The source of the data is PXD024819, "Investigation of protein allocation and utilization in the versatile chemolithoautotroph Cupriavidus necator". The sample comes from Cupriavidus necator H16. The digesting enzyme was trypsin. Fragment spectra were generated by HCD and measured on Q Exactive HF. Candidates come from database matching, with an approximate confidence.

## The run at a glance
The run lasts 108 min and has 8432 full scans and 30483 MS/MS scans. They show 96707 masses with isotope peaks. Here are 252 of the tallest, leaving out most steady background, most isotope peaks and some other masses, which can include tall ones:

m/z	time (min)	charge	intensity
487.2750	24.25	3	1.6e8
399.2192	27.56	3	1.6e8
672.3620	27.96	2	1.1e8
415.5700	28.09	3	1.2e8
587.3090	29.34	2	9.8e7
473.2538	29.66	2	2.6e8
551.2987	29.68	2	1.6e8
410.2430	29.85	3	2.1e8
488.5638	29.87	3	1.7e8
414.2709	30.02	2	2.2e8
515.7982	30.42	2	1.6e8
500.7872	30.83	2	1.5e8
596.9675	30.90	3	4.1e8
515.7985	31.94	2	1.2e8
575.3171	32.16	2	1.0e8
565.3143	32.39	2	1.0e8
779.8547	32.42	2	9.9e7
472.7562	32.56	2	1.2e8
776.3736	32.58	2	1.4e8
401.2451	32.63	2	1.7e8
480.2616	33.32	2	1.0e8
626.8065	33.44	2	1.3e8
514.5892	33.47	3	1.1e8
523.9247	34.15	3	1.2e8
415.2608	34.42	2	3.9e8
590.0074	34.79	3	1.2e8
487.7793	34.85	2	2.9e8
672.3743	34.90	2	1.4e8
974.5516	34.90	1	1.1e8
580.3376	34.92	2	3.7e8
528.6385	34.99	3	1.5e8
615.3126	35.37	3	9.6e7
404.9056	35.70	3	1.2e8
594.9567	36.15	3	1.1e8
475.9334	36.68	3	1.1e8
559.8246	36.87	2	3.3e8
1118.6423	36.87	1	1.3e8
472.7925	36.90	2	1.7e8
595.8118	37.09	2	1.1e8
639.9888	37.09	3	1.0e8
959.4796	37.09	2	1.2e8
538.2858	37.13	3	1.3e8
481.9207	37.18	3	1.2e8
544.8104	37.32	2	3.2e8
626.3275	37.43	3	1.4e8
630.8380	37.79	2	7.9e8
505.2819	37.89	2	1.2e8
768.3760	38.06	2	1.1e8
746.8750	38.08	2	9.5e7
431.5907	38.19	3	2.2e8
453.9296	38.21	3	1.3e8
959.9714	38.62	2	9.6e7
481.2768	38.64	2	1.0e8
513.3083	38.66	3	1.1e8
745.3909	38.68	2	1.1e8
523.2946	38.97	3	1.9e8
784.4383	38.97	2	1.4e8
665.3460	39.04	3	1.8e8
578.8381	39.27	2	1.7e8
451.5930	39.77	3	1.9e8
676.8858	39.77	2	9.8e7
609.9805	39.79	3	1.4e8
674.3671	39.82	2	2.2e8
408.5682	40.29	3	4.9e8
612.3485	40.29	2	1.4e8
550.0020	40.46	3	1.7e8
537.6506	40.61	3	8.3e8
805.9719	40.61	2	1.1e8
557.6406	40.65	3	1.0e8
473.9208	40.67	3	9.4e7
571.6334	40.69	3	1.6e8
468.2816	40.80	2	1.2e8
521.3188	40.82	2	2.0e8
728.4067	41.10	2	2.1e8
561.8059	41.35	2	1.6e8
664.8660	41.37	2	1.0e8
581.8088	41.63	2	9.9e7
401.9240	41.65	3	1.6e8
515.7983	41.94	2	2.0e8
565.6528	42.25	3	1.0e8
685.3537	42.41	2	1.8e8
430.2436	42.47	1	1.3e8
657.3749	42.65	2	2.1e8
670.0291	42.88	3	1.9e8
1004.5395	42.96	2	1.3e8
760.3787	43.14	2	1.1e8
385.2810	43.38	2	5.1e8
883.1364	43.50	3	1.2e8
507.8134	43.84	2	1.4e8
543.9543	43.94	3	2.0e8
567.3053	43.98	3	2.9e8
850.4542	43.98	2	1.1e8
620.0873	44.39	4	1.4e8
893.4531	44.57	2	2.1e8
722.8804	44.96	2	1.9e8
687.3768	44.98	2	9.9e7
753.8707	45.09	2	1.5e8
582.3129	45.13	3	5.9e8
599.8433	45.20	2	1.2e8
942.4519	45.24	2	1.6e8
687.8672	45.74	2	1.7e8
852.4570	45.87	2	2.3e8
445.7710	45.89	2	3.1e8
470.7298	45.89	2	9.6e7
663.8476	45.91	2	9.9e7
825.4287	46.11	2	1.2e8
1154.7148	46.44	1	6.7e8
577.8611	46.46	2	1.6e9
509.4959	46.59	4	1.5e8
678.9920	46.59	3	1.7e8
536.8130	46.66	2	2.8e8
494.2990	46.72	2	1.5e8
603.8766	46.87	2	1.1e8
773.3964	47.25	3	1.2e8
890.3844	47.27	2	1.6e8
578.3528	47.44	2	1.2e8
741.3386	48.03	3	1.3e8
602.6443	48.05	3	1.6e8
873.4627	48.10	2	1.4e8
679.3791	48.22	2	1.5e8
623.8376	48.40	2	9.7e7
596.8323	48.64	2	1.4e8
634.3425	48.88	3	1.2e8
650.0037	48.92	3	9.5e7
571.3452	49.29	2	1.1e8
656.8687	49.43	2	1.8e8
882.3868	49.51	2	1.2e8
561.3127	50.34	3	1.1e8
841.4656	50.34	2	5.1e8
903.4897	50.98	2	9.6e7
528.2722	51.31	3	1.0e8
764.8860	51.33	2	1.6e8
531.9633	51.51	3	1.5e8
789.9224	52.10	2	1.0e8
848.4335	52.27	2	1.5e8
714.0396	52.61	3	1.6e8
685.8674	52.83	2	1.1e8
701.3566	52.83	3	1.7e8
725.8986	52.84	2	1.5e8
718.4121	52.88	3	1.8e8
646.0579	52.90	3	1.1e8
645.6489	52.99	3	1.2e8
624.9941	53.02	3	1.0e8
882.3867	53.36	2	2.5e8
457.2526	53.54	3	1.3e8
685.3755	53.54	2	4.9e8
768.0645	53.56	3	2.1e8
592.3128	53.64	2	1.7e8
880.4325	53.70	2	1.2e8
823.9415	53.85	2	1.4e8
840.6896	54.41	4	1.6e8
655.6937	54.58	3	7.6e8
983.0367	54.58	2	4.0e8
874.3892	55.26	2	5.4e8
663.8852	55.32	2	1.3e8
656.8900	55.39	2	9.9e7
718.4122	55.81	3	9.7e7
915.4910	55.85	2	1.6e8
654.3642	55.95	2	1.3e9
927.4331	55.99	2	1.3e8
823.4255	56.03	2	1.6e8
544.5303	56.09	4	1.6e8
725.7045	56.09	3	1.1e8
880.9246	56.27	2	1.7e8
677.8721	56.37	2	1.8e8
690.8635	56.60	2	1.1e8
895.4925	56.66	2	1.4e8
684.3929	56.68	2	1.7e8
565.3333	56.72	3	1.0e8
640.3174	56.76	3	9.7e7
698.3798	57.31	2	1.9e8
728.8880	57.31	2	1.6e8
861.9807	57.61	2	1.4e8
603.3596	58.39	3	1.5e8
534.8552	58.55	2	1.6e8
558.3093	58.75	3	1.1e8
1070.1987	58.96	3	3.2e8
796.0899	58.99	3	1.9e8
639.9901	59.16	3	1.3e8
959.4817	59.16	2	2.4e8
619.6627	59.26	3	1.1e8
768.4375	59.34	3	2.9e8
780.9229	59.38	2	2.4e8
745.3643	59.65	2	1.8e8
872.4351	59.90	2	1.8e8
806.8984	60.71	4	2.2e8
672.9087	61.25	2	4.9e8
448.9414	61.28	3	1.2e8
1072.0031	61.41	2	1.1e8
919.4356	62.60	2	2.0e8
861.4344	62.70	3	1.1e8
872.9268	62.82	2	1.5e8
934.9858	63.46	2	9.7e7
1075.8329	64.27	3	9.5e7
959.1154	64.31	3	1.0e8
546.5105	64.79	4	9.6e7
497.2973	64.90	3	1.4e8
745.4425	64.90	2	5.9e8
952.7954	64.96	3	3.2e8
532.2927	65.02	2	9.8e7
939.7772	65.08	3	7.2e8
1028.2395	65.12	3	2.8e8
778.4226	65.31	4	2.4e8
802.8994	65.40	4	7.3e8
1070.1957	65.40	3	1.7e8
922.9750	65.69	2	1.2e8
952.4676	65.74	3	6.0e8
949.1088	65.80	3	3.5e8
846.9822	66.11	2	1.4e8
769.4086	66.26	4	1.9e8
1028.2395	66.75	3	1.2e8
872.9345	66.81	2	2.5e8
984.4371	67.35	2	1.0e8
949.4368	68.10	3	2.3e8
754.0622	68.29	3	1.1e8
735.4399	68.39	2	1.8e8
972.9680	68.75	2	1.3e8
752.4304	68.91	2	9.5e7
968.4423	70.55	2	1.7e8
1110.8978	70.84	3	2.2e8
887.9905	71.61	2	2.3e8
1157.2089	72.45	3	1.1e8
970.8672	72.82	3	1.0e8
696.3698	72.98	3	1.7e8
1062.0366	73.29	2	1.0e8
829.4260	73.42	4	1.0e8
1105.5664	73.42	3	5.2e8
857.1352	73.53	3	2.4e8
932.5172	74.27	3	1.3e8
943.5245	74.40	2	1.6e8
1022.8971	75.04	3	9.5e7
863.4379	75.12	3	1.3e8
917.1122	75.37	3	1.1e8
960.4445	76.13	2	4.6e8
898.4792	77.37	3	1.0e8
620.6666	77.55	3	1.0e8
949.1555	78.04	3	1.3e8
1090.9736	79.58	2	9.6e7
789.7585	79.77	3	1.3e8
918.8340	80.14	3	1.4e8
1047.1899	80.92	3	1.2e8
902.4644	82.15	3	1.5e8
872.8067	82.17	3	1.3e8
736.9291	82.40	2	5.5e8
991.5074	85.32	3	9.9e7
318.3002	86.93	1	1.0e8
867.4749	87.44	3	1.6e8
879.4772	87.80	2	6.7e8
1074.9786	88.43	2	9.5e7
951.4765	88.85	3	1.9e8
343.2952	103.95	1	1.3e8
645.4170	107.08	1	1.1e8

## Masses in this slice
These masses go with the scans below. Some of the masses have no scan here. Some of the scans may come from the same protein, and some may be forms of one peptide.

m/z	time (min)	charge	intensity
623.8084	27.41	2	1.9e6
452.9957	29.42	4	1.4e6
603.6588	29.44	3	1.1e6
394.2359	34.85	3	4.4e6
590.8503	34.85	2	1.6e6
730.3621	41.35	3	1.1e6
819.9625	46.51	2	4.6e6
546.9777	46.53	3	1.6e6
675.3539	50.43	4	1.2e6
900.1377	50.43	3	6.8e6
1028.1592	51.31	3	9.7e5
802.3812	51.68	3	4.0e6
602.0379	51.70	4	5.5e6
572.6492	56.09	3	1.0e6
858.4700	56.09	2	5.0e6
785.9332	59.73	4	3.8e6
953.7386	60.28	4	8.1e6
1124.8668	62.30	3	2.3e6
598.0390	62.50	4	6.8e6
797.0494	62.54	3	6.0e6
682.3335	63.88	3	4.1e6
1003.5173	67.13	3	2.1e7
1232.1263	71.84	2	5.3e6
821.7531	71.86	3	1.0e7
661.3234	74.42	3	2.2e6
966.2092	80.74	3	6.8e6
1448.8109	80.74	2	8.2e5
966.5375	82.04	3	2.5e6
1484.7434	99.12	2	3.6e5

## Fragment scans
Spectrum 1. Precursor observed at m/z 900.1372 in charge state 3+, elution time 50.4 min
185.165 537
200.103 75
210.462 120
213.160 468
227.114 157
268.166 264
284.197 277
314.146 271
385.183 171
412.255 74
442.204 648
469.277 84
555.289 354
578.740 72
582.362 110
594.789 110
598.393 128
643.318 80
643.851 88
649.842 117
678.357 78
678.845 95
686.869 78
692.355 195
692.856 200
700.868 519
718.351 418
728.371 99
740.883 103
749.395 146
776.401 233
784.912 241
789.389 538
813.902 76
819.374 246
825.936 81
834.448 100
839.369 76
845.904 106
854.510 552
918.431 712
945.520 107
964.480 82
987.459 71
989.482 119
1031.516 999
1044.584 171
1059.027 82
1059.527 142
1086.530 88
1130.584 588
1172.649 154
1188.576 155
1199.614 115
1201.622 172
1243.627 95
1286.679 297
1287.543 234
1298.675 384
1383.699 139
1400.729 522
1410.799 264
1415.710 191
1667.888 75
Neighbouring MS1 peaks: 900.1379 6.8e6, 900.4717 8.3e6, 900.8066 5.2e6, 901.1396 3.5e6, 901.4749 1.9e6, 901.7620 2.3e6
Ions assigned: 185.165 is a2, 200.103 is int(AQ), 213.160 is b2, 227.114 is y2, 268.166 is int(GLP), 284.197 is b3, 314.146 is y3, 385.183 is y4, 412.255 is b4, 442.204 is y5, 469.277 is b5, 555.289 is y6, 582.362 is b6, 643.851 is b12(2+), 649.842 is y13(2+), 692.355 is b13-NH3(2+), 692.856 is b13-NH3(2+) iso1, 700.868 is b13(2+), 718.351 is y7, 740.883 is b14-NH3(2+), 749.395 is b14(2+), 776.401 is b15-NH3(2+), 784.912 is b15(2+), 789.389 is y8, 825.936 is b16-NH3(2+), 834.448 is b16(2+), 918.431 is y9, 945.520 is b9, 1031.516 is y10, 1044.584 is b10, 1059.027 is y20(2+), 1059.527 is y20(2+) iso1, 1130.584 is y11, 1172.649 is b11, 1201.622 is y12, 1243.627 is y24(2+), 1286.679 is b12, 1298.675 is y13, 1383.699 is b13-NH3, 1400.729 is b13, 1667.888 is b16
Call: VIAQGLPHEVQNNPAVIEAYLGASAH
Estimated confidence: confident

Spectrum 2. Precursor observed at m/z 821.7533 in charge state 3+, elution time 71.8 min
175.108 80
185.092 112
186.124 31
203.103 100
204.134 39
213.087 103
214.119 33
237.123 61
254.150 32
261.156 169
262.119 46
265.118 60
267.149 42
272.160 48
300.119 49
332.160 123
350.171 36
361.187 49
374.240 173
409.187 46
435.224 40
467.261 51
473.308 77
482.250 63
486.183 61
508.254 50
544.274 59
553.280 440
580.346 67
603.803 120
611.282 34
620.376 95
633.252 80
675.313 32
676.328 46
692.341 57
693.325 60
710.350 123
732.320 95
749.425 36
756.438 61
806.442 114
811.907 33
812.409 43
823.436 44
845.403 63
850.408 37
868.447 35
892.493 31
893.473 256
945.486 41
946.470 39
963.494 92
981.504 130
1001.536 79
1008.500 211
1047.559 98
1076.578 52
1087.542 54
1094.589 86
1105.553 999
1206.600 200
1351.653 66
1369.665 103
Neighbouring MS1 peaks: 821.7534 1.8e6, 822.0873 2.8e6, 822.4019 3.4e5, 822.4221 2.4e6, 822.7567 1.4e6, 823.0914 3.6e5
Ions assigned: 175.108 is a2, 185.092 is b2-H2O, 186.124 is y2-H2O, 203.103 is b2, 204.134 is y2, 213.087 is int(PD), 214.119 is int(NV), 237.123 is int(YT-CO), 254.150 is int(ITG-H2O), 261.156 is y3, 262.119 is int(FN), 265.118 is int(YT), 272.160 is int(ITG), 300.119 is int(PDS), 332.160 is b3-H2O, 350.171 is b3, 361.187 is int(FNV), 374.240 is y4, 409.187 is int(FFN), 435.224 is int(TGLY), 473.308 is y5, 486.183 is int(PDSGE), 508.254 is int(FFNV), 544.274 is y11-H2O(2+), 553.280 is y11(2+), 603.803 is y12(2+), 611.282 is b5, 620.376 is y6, 633.252 is int(PDSGEF), 676.328 is y13-H2O(2+), 692.341 is b6-H2O, 693.325 is b6-NH3, 710.350 is b6, 749.425 is y7, 806.442 is y8, 811.907 is y16-H2O(2+), 812.409 is y16-H2O(2+) iso1, 823.436 is b7, 868.447 is y17-H2O(2+), 893.473 is y9, 963.494 is b9-H2O, 981.504 is b9, 1008.500 is y10, 1076.578 is b10-H2O, 1087.542 is y11-H2O, 1094.589 is b10, 1105.553 is y11, 1206.600 is y12, 1351.653 is y13-H2O, 1369.665 is y13
Call: TTFFNVITGLYTPDSGEFVLGGK
Estimated confidence: confident

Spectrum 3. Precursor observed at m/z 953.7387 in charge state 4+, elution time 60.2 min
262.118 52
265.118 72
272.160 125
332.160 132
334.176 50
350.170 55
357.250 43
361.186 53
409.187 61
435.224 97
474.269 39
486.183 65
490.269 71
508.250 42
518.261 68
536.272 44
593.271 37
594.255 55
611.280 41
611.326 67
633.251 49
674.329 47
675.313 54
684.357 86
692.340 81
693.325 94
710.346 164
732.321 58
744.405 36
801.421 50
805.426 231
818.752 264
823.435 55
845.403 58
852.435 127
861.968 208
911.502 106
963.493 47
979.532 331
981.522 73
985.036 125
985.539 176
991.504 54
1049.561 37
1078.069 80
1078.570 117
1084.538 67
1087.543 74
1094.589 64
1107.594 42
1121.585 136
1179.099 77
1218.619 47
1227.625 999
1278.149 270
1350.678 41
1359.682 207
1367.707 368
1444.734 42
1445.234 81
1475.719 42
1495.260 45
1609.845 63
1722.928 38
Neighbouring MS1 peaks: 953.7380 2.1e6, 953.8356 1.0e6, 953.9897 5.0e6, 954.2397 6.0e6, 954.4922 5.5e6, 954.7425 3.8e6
Against scan 2, the neutral mass is about 1348.69 Da heavier. Shared peaks include that scan's b3, b5, b6, b7 and b10. Moved by the same mass, divided by the ion's charge: scan 2's y3 to 1609.845 (y15 here), y4 to 1722.928 (y16 here), y11(2+) to 1227.625 (y23(2+) here), y12(2+) to 1278.149 (y24(2+) here).
Ions assigned: 262.118 is int(FN), 265.118 is int(YT), 272.160 is int(ITG), 332.160 is b3-H2O, 334.176 is int(GLY), 350.170 is b3, 361.186 is int(FNV), 409.187 is int(FFN), 435.224 is int(TGLY), 474.269 is y4, 486.183 is int(PDSGE), 490.269 is y9(2+), 593.271 is b5-H2O, 594.255 is b5-NH3, 611.280 is b5, 611.326 is y5, 633.251 is int(PDSGEF), 684.357 is y12(2+), 692.340 is b6-H2O, 693.325 is b6-NH3, 710.346 is b6, 805.426 is y15(2+), 818.752 is y23(3+), 823.435 is b7, 852.435 is y24(3+), 861.968 is y16(2+), 911.502 is y17(2+), 963.493 is y27(3+), 979.532 is y9, 985.036 is y18(2+), 985.539 is y18(2+) iso1, 1049.561 is y19(2+), 1078.069 is y20(2+), 1078.570 is y20(2+) iso1, 1094.589 is b10, 1107.594 is y10, 1121.585 is y21(2+), 1179.099 is y22(2+), 1218.619 is y23-H2O(2+), 1227.625 is y23(2+), 1278.149 is y24(2+), 1350.678 is y12-NH3, 1359.682 is y25(2+), 1367.707 is y12, 1444.734 is y27(2+), 1445.234 is y27(2+) iso1, 1495.260 is y28(2+), 1609.845 is y15, 1722.928 is y16
Call: TTFFNVITGLYTPDSGEFVLGGKPYQPTAVHEVAR
Estimated confidence: confident

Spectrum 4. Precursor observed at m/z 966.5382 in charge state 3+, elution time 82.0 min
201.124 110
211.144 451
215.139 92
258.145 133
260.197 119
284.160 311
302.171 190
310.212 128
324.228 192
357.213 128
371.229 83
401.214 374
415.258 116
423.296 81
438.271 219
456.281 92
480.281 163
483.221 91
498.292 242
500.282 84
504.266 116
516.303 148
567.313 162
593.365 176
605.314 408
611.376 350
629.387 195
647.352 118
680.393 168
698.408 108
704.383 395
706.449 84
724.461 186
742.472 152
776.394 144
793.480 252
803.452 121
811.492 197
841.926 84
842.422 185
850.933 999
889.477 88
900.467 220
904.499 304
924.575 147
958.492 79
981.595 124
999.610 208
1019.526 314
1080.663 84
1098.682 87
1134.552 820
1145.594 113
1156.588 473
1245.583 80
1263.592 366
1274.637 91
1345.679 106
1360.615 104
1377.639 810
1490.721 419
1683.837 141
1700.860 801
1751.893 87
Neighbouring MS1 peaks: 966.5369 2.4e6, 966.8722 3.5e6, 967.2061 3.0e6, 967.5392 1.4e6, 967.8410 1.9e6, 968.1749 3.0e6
Ions assigned: 201.124 is int(LS), 211.144 is int(PI), 215.139 is int(TL), 258.145 is int(SLG), 260.197 is y2, 284.160 is b3-H2O, 302.171 is b3, 310.212 is int(VPI), 324.228 is int(PII), 357.213 is int(SLGV), 371.229 is y3-H2O, 415.258 is b4, 423.296 is int(VPII), 438.271 is int(PIIN), 498.292 is b5-H2O, 504.266 is y4, 516.303 is b5, 567.313 is int(PIINE), 605.314 is y5, 611.376 is b6-H2O, 629.387 is b6, 704.383 is y6, 724.461 is b7-H2O, 742.472 is b7, 803.452 is y7, 811.492 is b8-H2O, 841.926 is y15-H2O(2+), 842.422 is y15-NH3(2+), 850.933 is y15(2+), 900.467 is y16(2+), 904.499 is y8, 924.575 is b9-H2O, 981.595 is b10-H2O, 999.610 is b10, 1019.526 is y9, 1080.663 is b11-H2O, 1098.682 is b11, 1134.552 is y10, 1245.583 is y11-H2O, 1263.592 is y11, 1360.615 is y12-NH3, 1377.639 is y12, 1490.721 is y13, 1683.837 is y15-NH3, 1700.860 is y15
Call: STLLTLLSLGVVPIINEN[Deamidated]DTVVTDEIK
Estimated confidence: confident

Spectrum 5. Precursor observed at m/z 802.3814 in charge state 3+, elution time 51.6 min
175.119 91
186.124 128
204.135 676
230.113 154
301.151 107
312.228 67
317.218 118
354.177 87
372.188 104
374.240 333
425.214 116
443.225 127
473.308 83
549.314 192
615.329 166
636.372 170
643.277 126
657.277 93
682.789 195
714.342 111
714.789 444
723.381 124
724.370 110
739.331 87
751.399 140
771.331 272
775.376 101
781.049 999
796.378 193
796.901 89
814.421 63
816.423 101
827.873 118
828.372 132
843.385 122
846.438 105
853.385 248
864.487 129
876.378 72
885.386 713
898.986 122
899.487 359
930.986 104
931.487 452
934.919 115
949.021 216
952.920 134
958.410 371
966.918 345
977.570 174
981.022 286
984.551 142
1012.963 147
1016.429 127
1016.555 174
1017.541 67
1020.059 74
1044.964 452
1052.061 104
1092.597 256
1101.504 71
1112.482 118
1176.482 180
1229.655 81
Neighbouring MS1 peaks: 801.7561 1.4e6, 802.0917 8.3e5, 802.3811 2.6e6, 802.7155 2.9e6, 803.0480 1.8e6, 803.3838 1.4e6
Ions assigned: 186.124 is y2-H2O, 204.135 is y2, 317.218 is y3, 374.240 is y4, 473.308 is y5, 615.329 is y11(2+), 636.372 is y6, 657.277 is b11(2+), 714.342 is b6, 714.789 is b12(2+), 724.370 is y13(2+), 751.399 is y7, 771.331 is b13(2+), 781.049 is precursor-CH4SO(3+), 796.378 is precursor-H2O(3+), 827.873 is b14(2+), 828.372 is b14(2+) iso1, 843.385 is b7, 864.487 is y8, 876.378 is b15-H2O(2+), 885.386 is b15(2+), 958.410 is b8, 966.918 is b16(2+), 977.570 is y9, 1044.964 is b18(2+), 1092.597 is y10, 1101.504 is b19(2+), 1112.482 is b10-CH4SO, 1176.482 is b10, 1229.655 is y11
Call: REEEGIEDM[Oxidation]AHDLLDYVGIGK
Estimated confidence: confident

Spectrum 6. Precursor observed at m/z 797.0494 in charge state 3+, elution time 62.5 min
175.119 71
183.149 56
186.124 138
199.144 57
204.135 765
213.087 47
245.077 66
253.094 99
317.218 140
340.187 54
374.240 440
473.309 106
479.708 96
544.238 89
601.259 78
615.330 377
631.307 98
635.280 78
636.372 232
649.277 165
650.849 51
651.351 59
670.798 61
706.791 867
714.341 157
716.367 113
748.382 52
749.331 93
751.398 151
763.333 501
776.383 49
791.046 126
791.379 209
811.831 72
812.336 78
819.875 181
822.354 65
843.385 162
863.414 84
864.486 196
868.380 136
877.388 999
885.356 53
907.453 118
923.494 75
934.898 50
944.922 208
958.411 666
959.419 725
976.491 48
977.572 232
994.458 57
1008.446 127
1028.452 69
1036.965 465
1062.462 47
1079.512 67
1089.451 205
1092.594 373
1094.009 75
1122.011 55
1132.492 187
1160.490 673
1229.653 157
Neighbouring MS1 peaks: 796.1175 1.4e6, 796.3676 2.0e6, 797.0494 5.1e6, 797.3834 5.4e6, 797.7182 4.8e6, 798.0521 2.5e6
Relative to scan 5, the neutral mass is about 16.00 Da lighter. The peaks in common include that scan's y5, y6, y7, y8, y9, y10, y11 and y11(2+). Shifted by that mass, divided by the ion's charge: that scan's b10 to 1160.490, b11(2+) to 649.277, b12(2+) to 706.791, b13(2+) to 763.333, b14(2+) to 819.875.
Ions assigned: 186.124 is y2-H2O, 204.135 is y2, 245.077 is int(ED), 253.094 is int(HD), 317.218 is y3, 374.240 is y4, 473.309 is y5, 479.708 is b8(2+), 544.238 is b4, 601.259 is b5, 615.330 is y11(2+), 636.372 is y6, 649.277 is b11(2+), 650.849 is y12(2+), 651.351 is y12(2+) iso1, 706.791 is b12(2+), 714.341 is b6, 716.367 is y13(2+), 751.398 is y7, 763.333 is b13(2+), 791.046 is precursor-H2O(3+), 791.379 is precursor-NH3(3+), 819.875 is b14(2+), 843.385 is b7, 864.486 is y8, 868.380 is b15-H2O(2+), 877.388 is b15(2+), 958.411 is b8, 959.419 is b8 iso1, 977.572 is y9, 1008.446 is b17(2+), 1028.452 is b18-NH3(2+), 1036.965 is b18(2+), 1089.451 is b9, 1092.594 is y10, 1122.011 is b20(2+), 1132.492 is a10, 1160.490 is b10, 1229.653 is y11
Call: REEEGIEDMAHDLLDYVGIGK
Estimated confidence: confident

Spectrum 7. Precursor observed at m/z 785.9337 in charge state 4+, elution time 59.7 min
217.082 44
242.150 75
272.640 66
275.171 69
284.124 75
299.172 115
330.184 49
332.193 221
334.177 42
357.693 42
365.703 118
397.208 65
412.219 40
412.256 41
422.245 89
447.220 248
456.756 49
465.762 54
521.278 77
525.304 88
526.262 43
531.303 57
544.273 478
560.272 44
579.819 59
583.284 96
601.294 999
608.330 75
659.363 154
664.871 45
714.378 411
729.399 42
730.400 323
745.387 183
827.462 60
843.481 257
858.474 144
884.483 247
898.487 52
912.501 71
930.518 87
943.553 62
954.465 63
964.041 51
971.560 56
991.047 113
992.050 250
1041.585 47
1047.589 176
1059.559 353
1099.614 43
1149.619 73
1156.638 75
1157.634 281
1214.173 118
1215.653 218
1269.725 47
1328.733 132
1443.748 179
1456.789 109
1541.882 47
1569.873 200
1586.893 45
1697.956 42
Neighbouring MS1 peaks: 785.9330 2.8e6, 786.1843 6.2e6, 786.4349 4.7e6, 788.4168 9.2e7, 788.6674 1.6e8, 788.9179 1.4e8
Ions assigned: 217.082 is int(SE), 242.150 is int(LQ), 272.640 is y6(2+), 275.171 is y3, 284.124 is int(PGE), 299.172 is int(GLQ), 330.184 is b6(2+), 332.193 is y4, 334.177 is int(IYG), 357.693 is y8(2+), 365.703 is b7(2+), 397.208 is int(PGEI), 412.219 is int(KPGE), 412.256 is int(GLQI), 422.245 is b8(2+), 447.220 is y5, 456.756 is b9-H2O(2+), 465.762 is b9(2+), 521.278 is b10-H2O(2+), 531.303 is b5, 544.273 is y6, 560.272 is int(PGEIY), 579.819 is b11(2+), 601.294 is y7, 608.330 is b12(2+), 659.363 is b6, 664.871 is b13(2+), 714.378 is y8, 730.400 is b7, 827.462 is y9, 843.481 is b8, 884.483 is y10, 898.487 is y18-NH3(2+), 912.501 is b9-H2O, 930.518 is b9, 991.047 is b19(2+), 992.050 is y20(2+), 1041.585 is y21(2+), 1047.589 is b20(2+), 1059.559 is b10, 1149.619 is y23(2+), 1157.634 is b22(2+), 1214.173 is b23(2+), 1215.653 is b12, 1328.733 is b13, 1443.748 is y15, 1456.789 is b14, 1541.882 is a15, 1569.873 is b15, 1697.956 is b16
Call: RFGGLQALSEVGLQIKPGEIYGLIGPN[Deamidated]GAGK
Estimated confidence: confident

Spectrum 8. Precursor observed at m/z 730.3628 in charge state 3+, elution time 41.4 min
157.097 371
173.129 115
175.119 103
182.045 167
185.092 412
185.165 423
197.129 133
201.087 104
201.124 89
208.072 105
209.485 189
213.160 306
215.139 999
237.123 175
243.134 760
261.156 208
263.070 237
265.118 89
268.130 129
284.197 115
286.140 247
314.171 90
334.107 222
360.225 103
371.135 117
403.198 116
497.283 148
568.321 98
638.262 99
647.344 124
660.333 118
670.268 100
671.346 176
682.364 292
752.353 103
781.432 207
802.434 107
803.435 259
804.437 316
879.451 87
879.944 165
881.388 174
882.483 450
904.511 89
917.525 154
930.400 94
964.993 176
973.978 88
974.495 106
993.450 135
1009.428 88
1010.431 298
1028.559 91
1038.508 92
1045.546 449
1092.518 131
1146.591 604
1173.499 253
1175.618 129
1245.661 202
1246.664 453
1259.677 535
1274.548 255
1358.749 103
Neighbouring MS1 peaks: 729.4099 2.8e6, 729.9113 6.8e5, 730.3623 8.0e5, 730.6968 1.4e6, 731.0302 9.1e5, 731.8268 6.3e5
Ions assigned: 215.139 is a2, 243.134 is b2, 261.156 is y3, 314.171 is b3, 360.225 is y4, 497.283 is y5, 568.321 is y6, 682.364 is y7, 781.432 is y8, 882.483 is y9, 930.400 is b9, 973.978 is y19(2+), 1038.508 is y20(2+), 1045.546 is y10, 1146.591 is y11, 1259.677 is y12, 1358.749 is y13
Call: LEADGDETVLTYTVNAHVGGK
Estimated confidence: confident

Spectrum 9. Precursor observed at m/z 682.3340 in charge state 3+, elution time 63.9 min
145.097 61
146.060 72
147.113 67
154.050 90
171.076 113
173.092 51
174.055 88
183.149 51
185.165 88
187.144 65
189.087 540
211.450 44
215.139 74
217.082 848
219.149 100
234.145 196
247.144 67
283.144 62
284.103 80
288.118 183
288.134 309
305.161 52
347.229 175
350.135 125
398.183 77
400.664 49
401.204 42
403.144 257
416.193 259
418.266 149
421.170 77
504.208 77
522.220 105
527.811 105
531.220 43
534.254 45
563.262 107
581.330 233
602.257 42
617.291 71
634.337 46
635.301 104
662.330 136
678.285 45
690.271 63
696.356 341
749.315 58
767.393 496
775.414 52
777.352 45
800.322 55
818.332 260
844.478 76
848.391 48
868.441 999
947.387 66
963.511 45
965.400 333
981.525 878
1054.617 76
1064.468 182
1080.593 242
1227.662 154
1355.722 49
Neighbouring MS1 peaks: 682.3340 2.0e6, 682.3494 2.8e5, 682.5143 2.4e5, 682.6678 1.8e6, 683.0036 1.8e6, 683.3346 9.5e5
Ions assigned: no assignments
Call: none found

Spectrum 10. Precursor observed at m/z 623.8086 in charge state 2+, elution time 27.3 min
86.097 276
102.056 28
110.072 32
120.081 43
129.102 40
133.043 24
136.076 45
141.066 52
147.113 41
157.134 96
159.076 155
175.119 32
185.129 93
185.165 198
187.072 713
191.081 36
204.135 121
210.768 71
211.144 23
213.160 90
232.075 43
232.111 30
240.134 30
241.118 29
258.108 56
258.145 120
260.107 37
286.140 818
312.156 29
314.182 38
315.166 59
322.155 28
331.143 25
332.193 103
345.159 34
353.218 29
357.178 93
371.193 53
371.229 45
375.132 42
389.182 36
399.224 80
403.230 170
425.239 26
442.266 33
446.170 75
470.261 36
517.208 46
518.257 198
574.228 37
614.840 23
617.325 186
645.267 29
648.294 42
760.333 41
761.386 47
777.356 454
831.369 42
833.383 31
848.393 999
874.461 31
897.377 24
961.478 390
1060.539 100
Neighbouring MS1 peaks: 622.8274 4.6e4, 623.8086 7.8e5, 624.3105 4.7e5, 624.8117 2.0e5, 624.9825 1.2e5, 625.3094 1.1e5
Ions assigned: 86.097 is imm L/I, 102.056 is imm E, 129.102 is y1-H2O, 133.043 is imm C(cam), 147.113 is y1, 157.134 is int(IA-CO), 159.076 is a2, 185.129 is int(IA), 185.165 is int(VI-CO), 187.072 is b2, 204.135 is y2, 213.160 is int(VI), 232.075 is int(AC[Carbamidomethyl]), 232.111 is int(C[Carbamidomethyl]V-CO), 258.145 is a3, 260.107 is int(C[Carbamidomethyl]V), 286.140 is b3, 314.182 is y3-H2O, 315.166 is y3-NH3, 331.143 is int(AC[Carbamidomethyl]V), 332.193 is y3, 345.159 is int(IAC[Carbamidomethyl]), 371.229 is a4, 375.132 is int(C[Carbamidomethyl]VD), 389.182 is y7(2+), 399.224 is b4, 403.230 is y4, 442.266 is a5, 446.170 is int(AC[Carbamidomethyl]VD), 470.261 is b5, 518.257 is y5, 617.325 is y6, 760.333 is y7-NH3, 777.356 is y7, 831.369 is y8-NH3, 848.393 is y8, 961.478 is y9, 1060.539 is y10
Call: GEVIAC[Carbamidomethyl]VDAQGK
Estimated confidence: confident

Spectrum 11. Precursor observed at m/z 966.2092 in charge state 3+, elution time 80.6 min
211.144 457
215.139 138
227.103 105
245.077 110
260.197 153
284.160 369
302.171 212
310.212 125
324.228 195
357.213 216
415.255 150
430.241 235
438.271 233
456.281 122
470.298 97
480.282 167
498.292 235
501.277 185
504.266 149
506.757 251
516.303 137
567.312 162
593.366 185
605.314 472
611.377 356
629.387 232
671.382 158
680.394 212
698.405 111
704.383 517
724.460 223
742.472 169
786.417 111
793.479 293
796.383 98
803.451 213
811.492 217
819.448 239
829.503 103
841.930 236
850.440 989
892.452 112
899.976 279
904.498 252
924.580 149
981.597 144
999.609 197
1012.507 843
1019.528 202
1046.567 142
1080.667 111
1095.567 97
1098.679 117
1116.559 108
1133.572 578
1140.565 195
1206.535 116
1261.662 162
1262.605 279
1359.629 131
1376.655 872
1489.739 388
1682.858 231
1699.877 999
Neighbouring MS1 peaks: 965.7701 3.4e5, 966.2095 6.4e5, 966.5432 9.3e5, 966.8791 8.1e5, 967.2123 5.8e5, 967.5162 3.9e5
Against scan 4, this peptide measures about 0.99 Da lighter. The peaks in common include scan 4's b11, y2, y4, y5, y6, y7, y8 and y9. Moved by the same mass: that scan's y10 to 1133.572, y11 to 1262.605, y12 to 1376.655, y13 to 1489.739, y15 to 1699.877.
Ions assigned: 211.144 is int(PI), 215.139 is int(TL), 245.077 is int(DE), 260.197 is y2, 284.160 is b3-H2O, 302.171 is b3, 310.212 is int(VPI), 324.228 is int(PII), 357.213 is int(SLGV), 415.255 is b4, 438.271 is int(PIIN), 498.292 is b5-H2O, 504.266 is y4, 516.303 is b5, 567.312 is int(PIINE), 605.314 is y5, 611.377 is b6-H2O, 629.387 is b6, 704.383 is y6, 724.460 is b7-H2O, 742.472 is b7, 803.451 is y7, 811.492 is b8-H2O, 829.503 is b8, 841.930 is y15-NH3(2+), 850.440 is y15(2+), 899.976 is y16(2+), 904.498 is y8, 924.580 is b9-H2O, 981.597 is b10-H2O, 999.609 is b10, 1019.528 is y9, 1080.667 is b11-H2O, 1098.679 is b11, 1133.572 is y10, 1262.605 is y11, 1359.629 is y12-NH3, 1376.655 is y12, 1489.739 is y13, 1682.858 is y15-NH3, 1699.877 is y15
Call: STLLTLLSLGVVPIINENDTVVTDEIK
Estimated confidence: confident

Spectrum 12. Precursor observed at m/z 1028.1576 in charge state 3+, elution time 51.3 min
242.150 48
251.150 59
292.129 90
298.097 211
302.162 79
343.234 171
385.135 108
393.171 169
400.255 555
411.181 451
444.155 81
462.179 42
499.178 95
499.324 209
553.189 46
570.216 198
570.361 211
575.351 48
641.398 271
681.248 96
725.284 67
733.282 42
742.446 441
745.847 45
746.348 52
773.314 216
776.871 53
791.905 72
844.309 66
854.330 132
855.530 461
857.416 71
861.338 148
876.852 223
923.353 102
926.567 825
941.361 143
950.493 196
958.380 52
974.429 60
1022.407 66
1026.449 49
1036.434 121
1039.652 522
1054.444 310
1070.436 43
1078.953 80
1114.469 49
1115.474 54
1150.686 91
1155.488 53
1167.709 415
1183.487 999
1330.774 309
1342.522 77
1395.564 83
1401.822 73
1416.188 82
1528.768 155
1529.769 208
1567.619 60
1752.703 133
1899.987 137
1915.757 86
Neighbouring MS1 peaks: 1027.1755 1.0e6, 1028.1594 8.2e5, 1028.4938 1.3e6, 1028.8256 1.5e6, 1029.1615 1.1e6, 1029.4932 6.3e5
Ions assigned: 242.150 is int(QL), 292.129 is int(YQ), 298.097 is b2, 343.234 is y3, 385.135 is int(PDGD), 393.171 is b3-H2O, 400.255 is y4, 411.181 is b3, 444.155 is int(PGC[Carbamidomethyl]E), 462.179 is b8-H2O(2+), 499.178 is int(PDGDN), 499.324 is y5, 570.216 is int(PDGDNA), 570.361 is y6, 575.351 is y12-H2O(2+), 641.398 is y7, 725.284 is b6, 742.446 is y8, 854.330 is b7, 855.530 is y9, 876.852 is b16(2+), 923.353 is b8-H2O, 926.567 is y10, 941.361 is b8, 950.493 is y19(2+), 958.380 is b17(2+), 1022.407 is b18(2+), 1026.449 is a9, 1036.434 is b9-H2O, 1039.652 is y11, 1054.444 is b9, 1070.436 is b19-NH3(2+), 1078.953 is b19(2+), 1114.469 is b20(2+), 1150.686 is y12-NH3, 1155.488 is a10, 1167.709 is y12, 1183.487 is b10, 1330.774 is y13, 1395.564 is b12, 1401.822 is y14, 1567.619 is b14, 1752.703 is b16, 1899.987 is y19, 1915.757 is b17
Call: HC[Carbamidomethyl]IPGC[Carbamidomethyl]ESIEPDGDNAYQLALTAAVGPVK
Estimated confidence: confident

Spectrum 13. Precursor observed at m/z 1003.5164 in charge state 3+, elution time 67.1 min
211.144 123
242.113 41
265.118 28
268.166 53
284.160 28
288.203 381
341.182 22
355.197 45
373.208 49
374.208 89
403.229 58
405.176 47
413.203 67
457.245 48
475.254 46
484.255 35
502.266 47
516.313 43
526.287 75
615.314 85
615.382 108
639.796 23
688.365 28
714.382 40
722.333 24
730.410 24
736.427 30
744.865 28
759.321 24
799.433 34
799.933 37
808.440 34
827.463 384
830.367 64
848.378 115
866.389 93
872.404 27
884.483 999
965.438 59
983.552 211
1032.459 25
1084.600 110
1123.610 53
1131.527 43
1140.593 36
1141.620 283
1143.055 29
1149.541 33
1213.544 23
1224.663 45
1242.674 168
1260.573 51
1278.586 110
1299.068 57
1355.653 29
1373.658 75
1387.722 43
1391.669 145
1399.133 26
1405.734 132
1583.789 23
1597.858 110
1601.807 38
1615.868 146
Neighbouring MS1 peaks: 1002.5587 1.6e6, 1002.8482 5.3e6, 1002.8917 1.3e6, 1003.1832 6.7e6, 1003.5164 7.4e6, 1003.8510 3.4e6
Ions assigned: no assignments
Call: none found

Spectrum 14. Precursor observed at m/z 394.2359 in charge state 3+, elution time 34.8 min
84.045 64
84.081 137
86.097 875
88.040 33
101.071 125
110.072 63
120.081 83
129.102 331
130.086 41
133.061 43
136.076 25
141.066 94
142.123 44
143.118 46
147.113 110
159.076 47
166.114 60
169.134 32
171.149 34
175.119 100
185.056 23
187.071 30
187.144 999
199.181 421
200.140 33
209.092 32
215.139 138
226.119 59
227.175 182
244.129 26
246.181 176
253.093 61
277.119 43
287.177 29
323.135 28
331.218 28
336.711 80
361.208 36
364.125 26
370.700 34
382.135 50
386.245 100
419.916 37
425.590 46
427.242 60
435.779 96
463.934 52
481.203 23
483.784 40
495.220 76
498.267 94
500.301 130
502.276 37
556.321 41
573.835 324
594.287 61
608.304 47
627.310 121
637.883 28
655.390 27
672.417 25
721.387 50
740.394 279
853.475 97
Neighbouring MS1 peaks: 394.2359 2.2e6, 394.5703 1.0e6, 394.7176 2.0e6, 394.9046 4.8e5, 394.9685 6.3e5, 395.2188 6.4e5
Ions assigned: 84.045 is imm E-H2O, 84.081 is imm K-NH3, 86.097 is imm L/I, 88.040 is imm D, 110.072 is imm H, 129.102 is y1-H2O, 130.086 is y1-NH3, 147.113 is y1, 187.144 is a2, 199.181 is int(IL-CO), 215.139 is b2, 227.175 is int(IL), 246.181 is y2, 253.093 is int(HD), 361.208 is y3, 364.125 is int(EHD-H2O), 370.700 is y6(2+), 382.135 is int(EHD), 427.242 is y7(2+), 481.203 is int(EHDV), 483.784 is y8(2+), 495.220 is int(IEHD), 498.267 is y4, 627.310 is y5, 740.394 is y6, 853.475 is y7
Call: TILLIEHDVK
Estimated confidence: confident

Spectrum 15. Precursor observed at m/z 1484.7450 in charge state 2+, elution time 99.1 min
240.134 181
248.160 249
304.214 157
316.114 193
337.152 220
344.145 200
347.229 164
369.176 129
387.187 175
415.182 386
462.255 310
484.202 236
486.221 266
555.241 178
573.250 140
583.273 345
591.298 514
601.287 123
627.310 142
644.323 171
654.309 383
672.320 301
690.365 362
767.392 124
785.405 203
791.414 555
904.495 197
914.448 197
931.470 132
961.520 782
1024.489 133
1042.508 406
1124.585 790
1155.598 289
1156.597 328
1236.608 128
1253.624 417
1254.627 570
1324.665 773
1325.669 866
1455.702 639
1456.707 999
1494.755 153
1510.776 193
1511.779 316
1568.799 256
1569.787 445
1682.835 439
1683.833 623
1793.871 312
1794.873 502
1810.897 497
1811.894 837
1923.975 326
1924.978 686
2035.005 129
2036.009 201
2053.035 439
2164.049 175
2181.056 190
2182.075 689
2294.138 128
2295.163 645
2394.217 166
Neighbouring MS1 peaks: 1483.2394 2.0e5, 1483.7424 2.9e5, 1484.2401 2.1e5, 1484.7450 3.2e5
Ions assigned: no assignments
Call: unknown

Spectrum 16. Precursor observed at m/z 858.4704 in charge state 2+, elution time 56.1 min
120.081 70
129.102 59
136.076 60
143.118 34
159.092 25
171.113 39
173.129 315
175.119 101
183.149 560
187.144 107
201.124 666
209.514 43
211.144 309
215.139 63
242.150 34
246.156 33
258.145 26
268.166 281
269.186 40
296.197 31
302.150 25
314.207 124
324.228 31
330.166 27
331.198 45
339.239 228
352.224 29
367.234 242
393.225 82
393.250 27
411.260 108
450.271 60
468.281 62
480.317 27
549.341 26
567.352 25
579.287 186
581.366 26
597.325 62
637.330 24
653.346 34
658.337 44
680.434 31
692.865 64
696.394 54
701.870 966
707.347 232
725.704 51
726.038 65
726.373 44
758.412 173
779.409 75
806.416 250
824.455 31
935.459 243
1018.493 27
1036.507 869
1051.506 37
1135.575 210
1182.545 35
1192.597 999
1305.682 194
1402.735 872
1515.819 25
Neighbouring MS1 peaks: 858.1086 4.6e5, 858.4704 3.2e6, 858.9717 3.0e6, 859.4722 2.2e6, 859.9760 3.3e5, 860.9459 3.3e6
Ions assigned: 120.081 is imm F, 173.129 is a2, 175.119 is y1, 183.149 is int(LP-CO), 201.124 is b2, 211.144 is int(LP), 246.156 is y2, 258.145 is int(GVT), 268.166 is int(PIG), 296.197 is b3-H2O, 314.207 is b3, 324.228 is int(LLP), 330.166 is int(VTE), 367.234 is int(PIGV), 393.225 is y3, 393.250 is b4-H2O, 411.260 is b4, 468.281 is int(PIGVT), 579.287 is y5, 581.366 is b6, 597.325 is int(PIGVTE), 653.346 is y12(2+), 680.434 is b7, 692.865 is y13-H2O(2+), 701.870 is y13(2+), 707.347 is y6, 758.412 is y14(2+), 806.416 is y7, 935.459 is y8, 1018.493 is y9-H2O, 1036.507 is y9, 1135.575 is y10, 1192.597 is y11, 1305.682 is y12, 1402.735 is y13, 1515.819 is y14
Call: SLLPIGVTEVQGEFAR
Estimated confidence: confident
Another precursor seems to contribute: AVAFM[Oxidation]MDDALLYGER, charge 2, m/z 859.40; its peaks: 171.113 is b2, 242.150 is b3, 637.330 is y5, 1051.506 is y9, 1182.545 is y10

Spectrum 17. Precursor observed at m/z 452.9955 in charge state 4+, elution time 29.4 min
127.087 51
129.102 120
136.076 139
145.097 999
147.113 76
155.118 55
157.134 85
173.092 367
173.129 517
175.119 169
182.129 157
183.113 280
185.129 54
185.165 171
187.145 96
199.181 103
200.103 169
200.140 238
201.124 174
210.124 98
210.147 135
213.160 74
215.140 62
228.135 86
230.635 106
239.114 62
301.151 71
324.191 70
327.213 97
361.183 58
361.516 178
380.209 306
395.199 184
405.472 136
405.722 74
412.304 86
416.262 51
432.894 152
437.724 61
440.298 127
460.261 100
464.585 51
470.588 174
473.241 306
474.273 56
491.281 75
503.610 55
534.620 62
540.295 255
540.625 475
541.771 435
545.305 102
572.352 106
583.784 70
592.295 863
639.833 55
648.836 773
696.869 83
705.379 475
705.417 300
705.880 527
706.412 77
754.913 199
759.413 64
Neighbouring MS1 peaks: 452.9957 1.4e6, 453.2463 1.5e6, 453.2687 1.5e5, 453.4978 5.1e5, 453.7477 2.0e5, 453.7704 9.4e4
Ions assigned: 145.097 is a2, 157.134 is int(LA-CO), 173.092 is b2, 175.119 is y1, 185.129 is int(LA), 185.165 is int(VL-CO), 187.145 is int(LT-CO), 200.103 is int(AQ), 200.140 is int(QV-CO), 213.160 is int(VL), 215.140 is int(LT), 228.135 is int(QV), 230.635 is y3(2+), 239.114 is int(TH), 301.151 is b3, 361.516 is y9(3+), 380.209 is y6(2+), 395.199 is y10(3+), 432.894 is y11(3+), 437.724 is y7(2+), 460.261 is y3, 470.588 is y12(3+), 473.241 is y8(2+), 503.610 is y13(3+), 541.771 is y9(2+), 583.784 is y10-NH3(2+), 592.295 is y10(2+), 639.833 is y11-H2O(2+), 648.836 is y11(2+), 696.869 is y12-NH3(2+), 705.379 is y12(2+), 705.880 is y12(2+) iso1, 754.913 is y13(2+), 759.413 is y6
Call: TAQVLLTHADLADRER
Estimated confidence: confident

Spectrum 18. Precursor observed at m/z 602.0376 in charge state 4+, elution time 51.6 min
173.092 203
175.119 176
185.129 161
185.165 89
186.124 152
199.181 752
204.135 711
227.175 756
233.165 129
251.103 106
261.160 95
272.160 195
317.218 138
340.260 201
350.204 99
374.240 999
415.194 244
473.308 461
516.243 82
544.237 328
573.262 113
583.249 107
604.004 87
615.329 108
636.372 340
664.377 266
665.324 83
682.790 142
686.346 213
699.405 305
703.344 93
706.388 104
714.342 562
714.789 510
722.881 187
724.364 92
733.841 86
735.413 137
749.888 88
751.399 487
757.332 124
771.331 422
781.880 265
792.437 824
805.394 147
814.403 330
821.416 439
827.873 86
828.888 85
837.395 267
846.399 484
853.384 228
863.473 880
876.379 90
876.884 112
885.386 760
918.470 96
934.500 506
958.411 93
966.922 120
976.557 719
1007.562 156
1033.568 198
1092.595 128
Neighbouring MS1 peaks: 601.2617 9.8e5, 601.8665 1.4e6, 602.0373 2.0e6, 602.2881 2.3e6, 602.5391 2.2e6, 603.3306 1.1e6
The same neutral mass as scan 5, in a different charge state and at about the same time. Recurring here: scan 5's y3, y4, y5, y6, y7, y10, y11(2+) and y13(2+).
Ions assigned: 186.124 is y2-H2O, 204.135 is y2, 317.218 is y3, 374.240 is y4, 415.194 is b3, 473.308 is y5, 516.243 is a4, 544.237 is b4, 583.249 is b5-H2O, 615.329 is y11(2+), 636.372 is y6, 686.346 is a6, 714.342 is b6, 714.789 is b12(2+), 724.364 is y13(2+), 751.399 is y7, 771.331 is b13(2+), 781.880 is y14(2+), 814.403 is y15-CH4SO(2+), 827.873 is b14(2+), 837.395 is y15-H2O(2+), 846.399 is y15(2+), 876.379 is b15-H2O(2+), 876.884 is b15-H2O(2+) iso1, 885.386 is b15(2+), 958.411 is b8, 966.922 is b16(2+), 1092.595 is y10
Call: REEEGIEDM[Oxidation]AHDLLDYVGIGK
Estimated confidence: confident
Another precursor seems to contribute: LIIAGASAFALR, charge 2, m/z 601.87; its peaks: 175.119 is y1, 227.175 is b2, 340.260 is b3, 664.377 is y6, 735.413 is y7, 792.437 is y8, 863.473 is y9, 976.557 is y10

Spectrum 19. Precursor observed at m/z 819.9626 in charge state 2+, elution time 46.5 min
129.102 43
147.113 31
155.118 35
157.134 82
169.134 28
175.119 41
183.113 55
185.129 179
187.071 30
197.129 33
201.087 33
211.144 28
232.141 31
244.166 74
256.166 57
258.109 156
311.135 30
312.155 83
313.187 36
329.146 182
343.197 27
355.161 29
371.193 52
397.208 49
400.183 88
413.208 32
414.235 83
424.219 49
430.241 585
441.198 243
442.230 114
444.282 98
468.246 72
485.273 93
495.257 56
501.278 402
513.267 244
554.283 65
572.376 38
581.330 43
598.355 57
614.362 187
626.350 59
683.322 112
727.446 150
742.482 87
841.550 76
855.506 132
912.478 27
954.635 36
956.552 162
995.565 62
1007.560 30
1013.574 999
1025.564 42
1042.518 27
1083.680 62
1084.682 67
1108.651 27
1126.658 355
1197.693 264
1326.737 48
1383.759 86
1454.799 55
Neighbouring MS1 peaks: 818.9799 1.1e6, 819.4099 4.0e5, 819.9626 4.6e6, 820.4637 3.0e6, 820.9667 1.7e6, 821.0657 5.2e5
Ions assigned: 157.134 is a2, 175.119 is y1, 185.129 is b2, 187.071 is int(GE), 201.087 is int(EA), 232.141 is y2, 256.166 is b3, 258.109 is int(AGE), 313.187 is b4, 329.146 is int(AAGE), 343.197 is int(TQL), 371.193 is int(GEAI), 414.235 is a5, 424.219 is b5-H2O, 430.241 is y4, 442.230 is b5, 485.273 is a6, 495.257 is b6-H2O, 501.278 is y5, 513.267 is b6, 598.355 is a7, 614.362 is y6, 626.350 is b7, 727.446 is y7, 855.506 is y8, 912.478 is b10, 956.552 is y9, 995.565 is y10-H2O, 1007.560 is b11-H2O, 1013.574 is y10, 1025.564 is b11, 1108.651 is y11-H2O, 1126.658 is y11, 1197.693 is y12, 1326.737 is y13, 1383.759 is y14, 1454.799 is y15
Call: LAAGEAIGTQLLAPTGR
Estimated confidence: confident

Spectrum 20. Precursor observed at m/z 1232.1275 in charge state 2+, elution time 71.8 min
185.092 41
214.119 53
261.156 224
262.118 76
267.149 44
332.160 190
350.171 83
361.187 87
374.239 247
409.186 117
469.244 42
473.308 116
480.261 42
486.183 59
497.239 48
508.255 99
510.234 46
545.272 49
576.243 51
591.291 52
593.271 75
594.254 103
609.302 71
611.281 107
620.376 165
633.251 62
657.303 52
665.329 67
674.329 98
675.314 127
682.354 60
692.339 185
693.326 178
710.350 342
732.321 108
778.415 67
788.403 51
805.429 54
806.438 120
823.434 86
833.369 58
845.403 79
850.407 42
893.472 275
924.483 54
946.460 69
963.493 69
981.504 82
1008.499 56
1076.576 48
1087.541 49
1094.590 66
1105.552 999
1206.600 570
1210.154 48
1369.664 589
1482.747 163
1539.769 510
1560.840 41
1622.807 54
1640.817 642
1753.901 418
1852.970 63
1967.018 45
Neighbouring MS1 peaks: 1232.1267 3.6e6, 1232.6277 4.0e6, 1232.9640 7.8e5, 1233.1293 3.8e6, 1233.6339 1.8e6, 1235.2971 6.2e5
Same neutral mass as scan 2, at another charge and at about the same time. Recurring here: scan 2's y5, y6, y8, y9, y10, y11, y12 and y13.
Ions assigned: 185.092 is b2-H2O, 214.119 is int(NV), 261.156 is y3, 262.118 is int(FN), 332.160 is b3-H2O, 350.171 is b3, 361.187 is int(FNV), 374.239 is y4, 409.186 is int(FFN), 469.244 is a4, 473.308 is y5, 486.183 is int(PDSGE), 497.239 is b4, 508.255 is int(FFNV), 510.234 is int(TFFN), 593.271 is b5-H2O, 594.254 is b5-NH3, 611.281 is b5, 620.376 is y6, 633.251 is int(PDSGEF), 682.354 is a6, 692.339 is b6-H2O, 693.326 is b6-NH3, 710.350 is b6, 805.429 is b7-H2O, 806.438 is y8, 823.434 is b7, 893.472 is y9, 924.483 is b8, 963.493 is b9-H2O, 981.504 is b9, 1008.499 is y10, 1076.576 is b10-H2O, 1087.541 is y11-H2O, 1094.590 is b10, 1105.552 is y11, 1206.600 is y12, 1369.664 is y13, 1482.747 is y14, 1539.769 is y15, 1622.807 is y16-H2O, 1640.817 is y16, 1753.901 is y17, 1852.970 is y18, 1967.018 is y19
Call: TTFFNVITGLYTPDSGEFVLGGK
Estimated confidence: confident

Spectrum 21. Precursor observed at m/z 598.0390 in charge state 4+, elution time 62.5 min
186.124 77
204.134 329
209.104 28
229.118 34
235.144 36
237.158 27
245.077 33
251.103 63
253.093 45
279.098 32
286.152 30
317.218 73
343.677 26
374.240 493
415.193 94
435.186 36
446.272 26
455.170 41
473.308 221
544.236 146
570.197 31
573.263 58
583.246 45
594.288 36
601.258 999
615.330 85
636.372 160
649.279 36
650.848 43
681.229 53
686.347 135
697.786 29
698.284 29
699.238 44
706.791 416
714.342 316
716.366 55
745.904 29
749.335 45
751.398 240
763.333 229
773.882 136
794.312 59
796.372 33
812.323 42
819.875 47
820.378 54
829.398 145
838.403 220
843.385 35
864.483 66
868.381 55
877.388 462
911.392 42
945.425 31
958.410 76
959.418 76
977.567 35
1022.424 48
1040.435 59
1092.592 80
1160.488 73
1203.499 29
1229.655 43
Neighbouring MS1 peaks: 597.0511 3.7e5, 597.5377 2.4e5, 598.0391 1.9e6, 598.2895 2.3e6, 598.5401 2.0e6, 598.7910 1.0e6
Same neutral mass as scan 6, in a different charge state and at about the same time. The peaks in common include that scan's y7, y8, y9, y10, y11, y11(2+), y12(2+) and y13(2+).
Ions assigned: 186.124 is y2-H2O, 204.134 is y2, 209.104 is int(AH), 229.118 is int(DL), 237.158 is y5(2+), 245.077 is int(ED), 251.103 is int(DY-CO), 253.093 is int(HD), 279.098 is int(DY), 286.152 is b2, 317.218 is y3, 374.240 is y4, 415.193 is b3, 435.186 is int(DYVG), 455.170 is int(DMAH), 473.308 is y5, 544.236 is b4, 573.263 is a5, 583.246 is b5-H2O, 601.258 is b5, 615.330 is y11(2+), 636.372 is y6, 649.279 is b11(2+), 650.848 is y12(2+), 686.347 is a6, 697.786 is b12-H2O(2+), 698.284 is b12-NH3(2+), 706.791 is b12(2+), 714.342 is b6, 716.366 is y13(2+), 751.398 is y7, 763.333 is b13(2+), 773.882 is y14(2+), 819.875 is b14(2+), 820.378 is b14(2+) iso1, 829.398 is y15-H2O(2+), 838.403 is y15(2+), 843.385 is b7, 864.483 is y8, 868.381 is b15-H2O(2+), 877.388 is b15(2+), 958.410 is b8, 959.418 is b8 iso1, 977.567 is y9, 1092.592 is y10, 1160.488 is b10, 1229.655 is y11
Call: REEEGIEDMAHDLLDYVGIGK
Estimated confidence: confident

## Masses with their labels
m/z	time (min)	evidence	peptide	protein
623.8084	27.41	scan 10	GEVIAC[Carbamidomethyl]VDAQGK	proB
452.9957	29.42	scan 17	TAQVLLTHADLADRER	proB
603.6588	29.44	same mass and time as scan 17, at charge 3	TAQVLLTHADLADRER	proB
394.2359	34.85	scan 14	TILLIEHDVK	livG2
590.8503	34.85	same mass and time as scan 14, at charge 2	TILLIEHDVK	livG2
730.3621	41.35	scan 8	LEADGDETVLTYTVNAHVGGK	coxG1
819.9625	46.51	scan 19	LAAGEAIGTQLLAPTGR	proB
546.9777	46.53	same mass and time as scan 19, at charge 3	LAAGEAIGTQLLAPTGR	proB
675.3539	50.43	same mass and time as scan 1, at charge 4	VIAQGLPHEVQNNPAVIEAYLGASAH	livG2
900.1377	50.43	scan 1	VIAQGLPHEVQNNPAVIEAYLGASAH	livG2
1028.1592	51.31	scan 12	HC[Carbamidomethyl]IPGC[Carbamidomethyl]ESIEPDGDNAYQLALTAAVGPVK	coxG1
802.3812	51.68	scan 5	REEEGIEDM[Oxidation]AHDLLDYVGIGK	livG2
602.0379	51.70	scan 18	REEEGIEDM[Oxidation]AHDLLDYVGIGK	livG2
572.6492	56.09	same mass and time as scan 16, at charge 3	SLLPIGVTEVQGEFAR	proB
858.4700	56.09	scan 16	SLLPIGVTEVQGEFAR	proB
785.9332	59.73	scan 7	RFGGLQALSEVGLQIKPGEIYGLIGPN[Deamidated]GAGK	livG2
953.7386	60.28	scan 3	TTFFNVITGLYTPDSGEFVLGGKPYQPTAVHEVAR	livG2
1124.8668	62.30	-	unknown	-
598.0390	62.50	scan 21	REEEGIEDMAHDLLDYVGIGK	livG2
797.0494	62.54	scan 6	REEEGIEDMAHDLLDYVGIGK	livG2
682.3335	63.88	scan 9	unknown	-
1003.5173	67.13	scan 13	unknown	-
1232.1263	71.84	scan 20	TTFFNVITGLYTPDSGEFVLGGK	livG2
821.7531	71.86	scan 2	TTFFNVITGLYTPDSGEFVLGGK	livG2
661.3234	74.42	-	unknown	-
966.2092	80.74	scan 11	STLLTLLSLGVVPIINENDTVVTDEIK	proB
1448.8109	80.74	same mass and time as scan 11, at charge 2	STLLTLLSLGVVPIINENDTVVTDEIK	proB
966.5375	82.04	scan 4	STLLTLLSLGVVPIINEN[Deamidated]DTVVTDEIK	proB
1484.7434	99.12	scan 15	unknown	-

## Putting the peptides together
- Scans 1, 2, 3, 5, 6, 7, 14, 18, 20 and 21: 6 peptides of ABC transporter ATP-binding protein (livG2, Q0K7B9). These scans cover residues 16-81, 127-147, 207-216 and 233-258 of its 258 residues.
- Scans 4, 10, 11, 16, 17 and 19: 5 peptides of Glutamate 5-kinase (proB, Q0K6P7). These scans cover residues 102-117, 123-149, 249-265 and 299-326 of its 372 residues.
- Scans 8 and 12: 2 peptides of Carbon monoxide dehydrogenase (coxG1, Q0KEI7). These scans cover residues 28-56 and 96-116 of its 185 residues.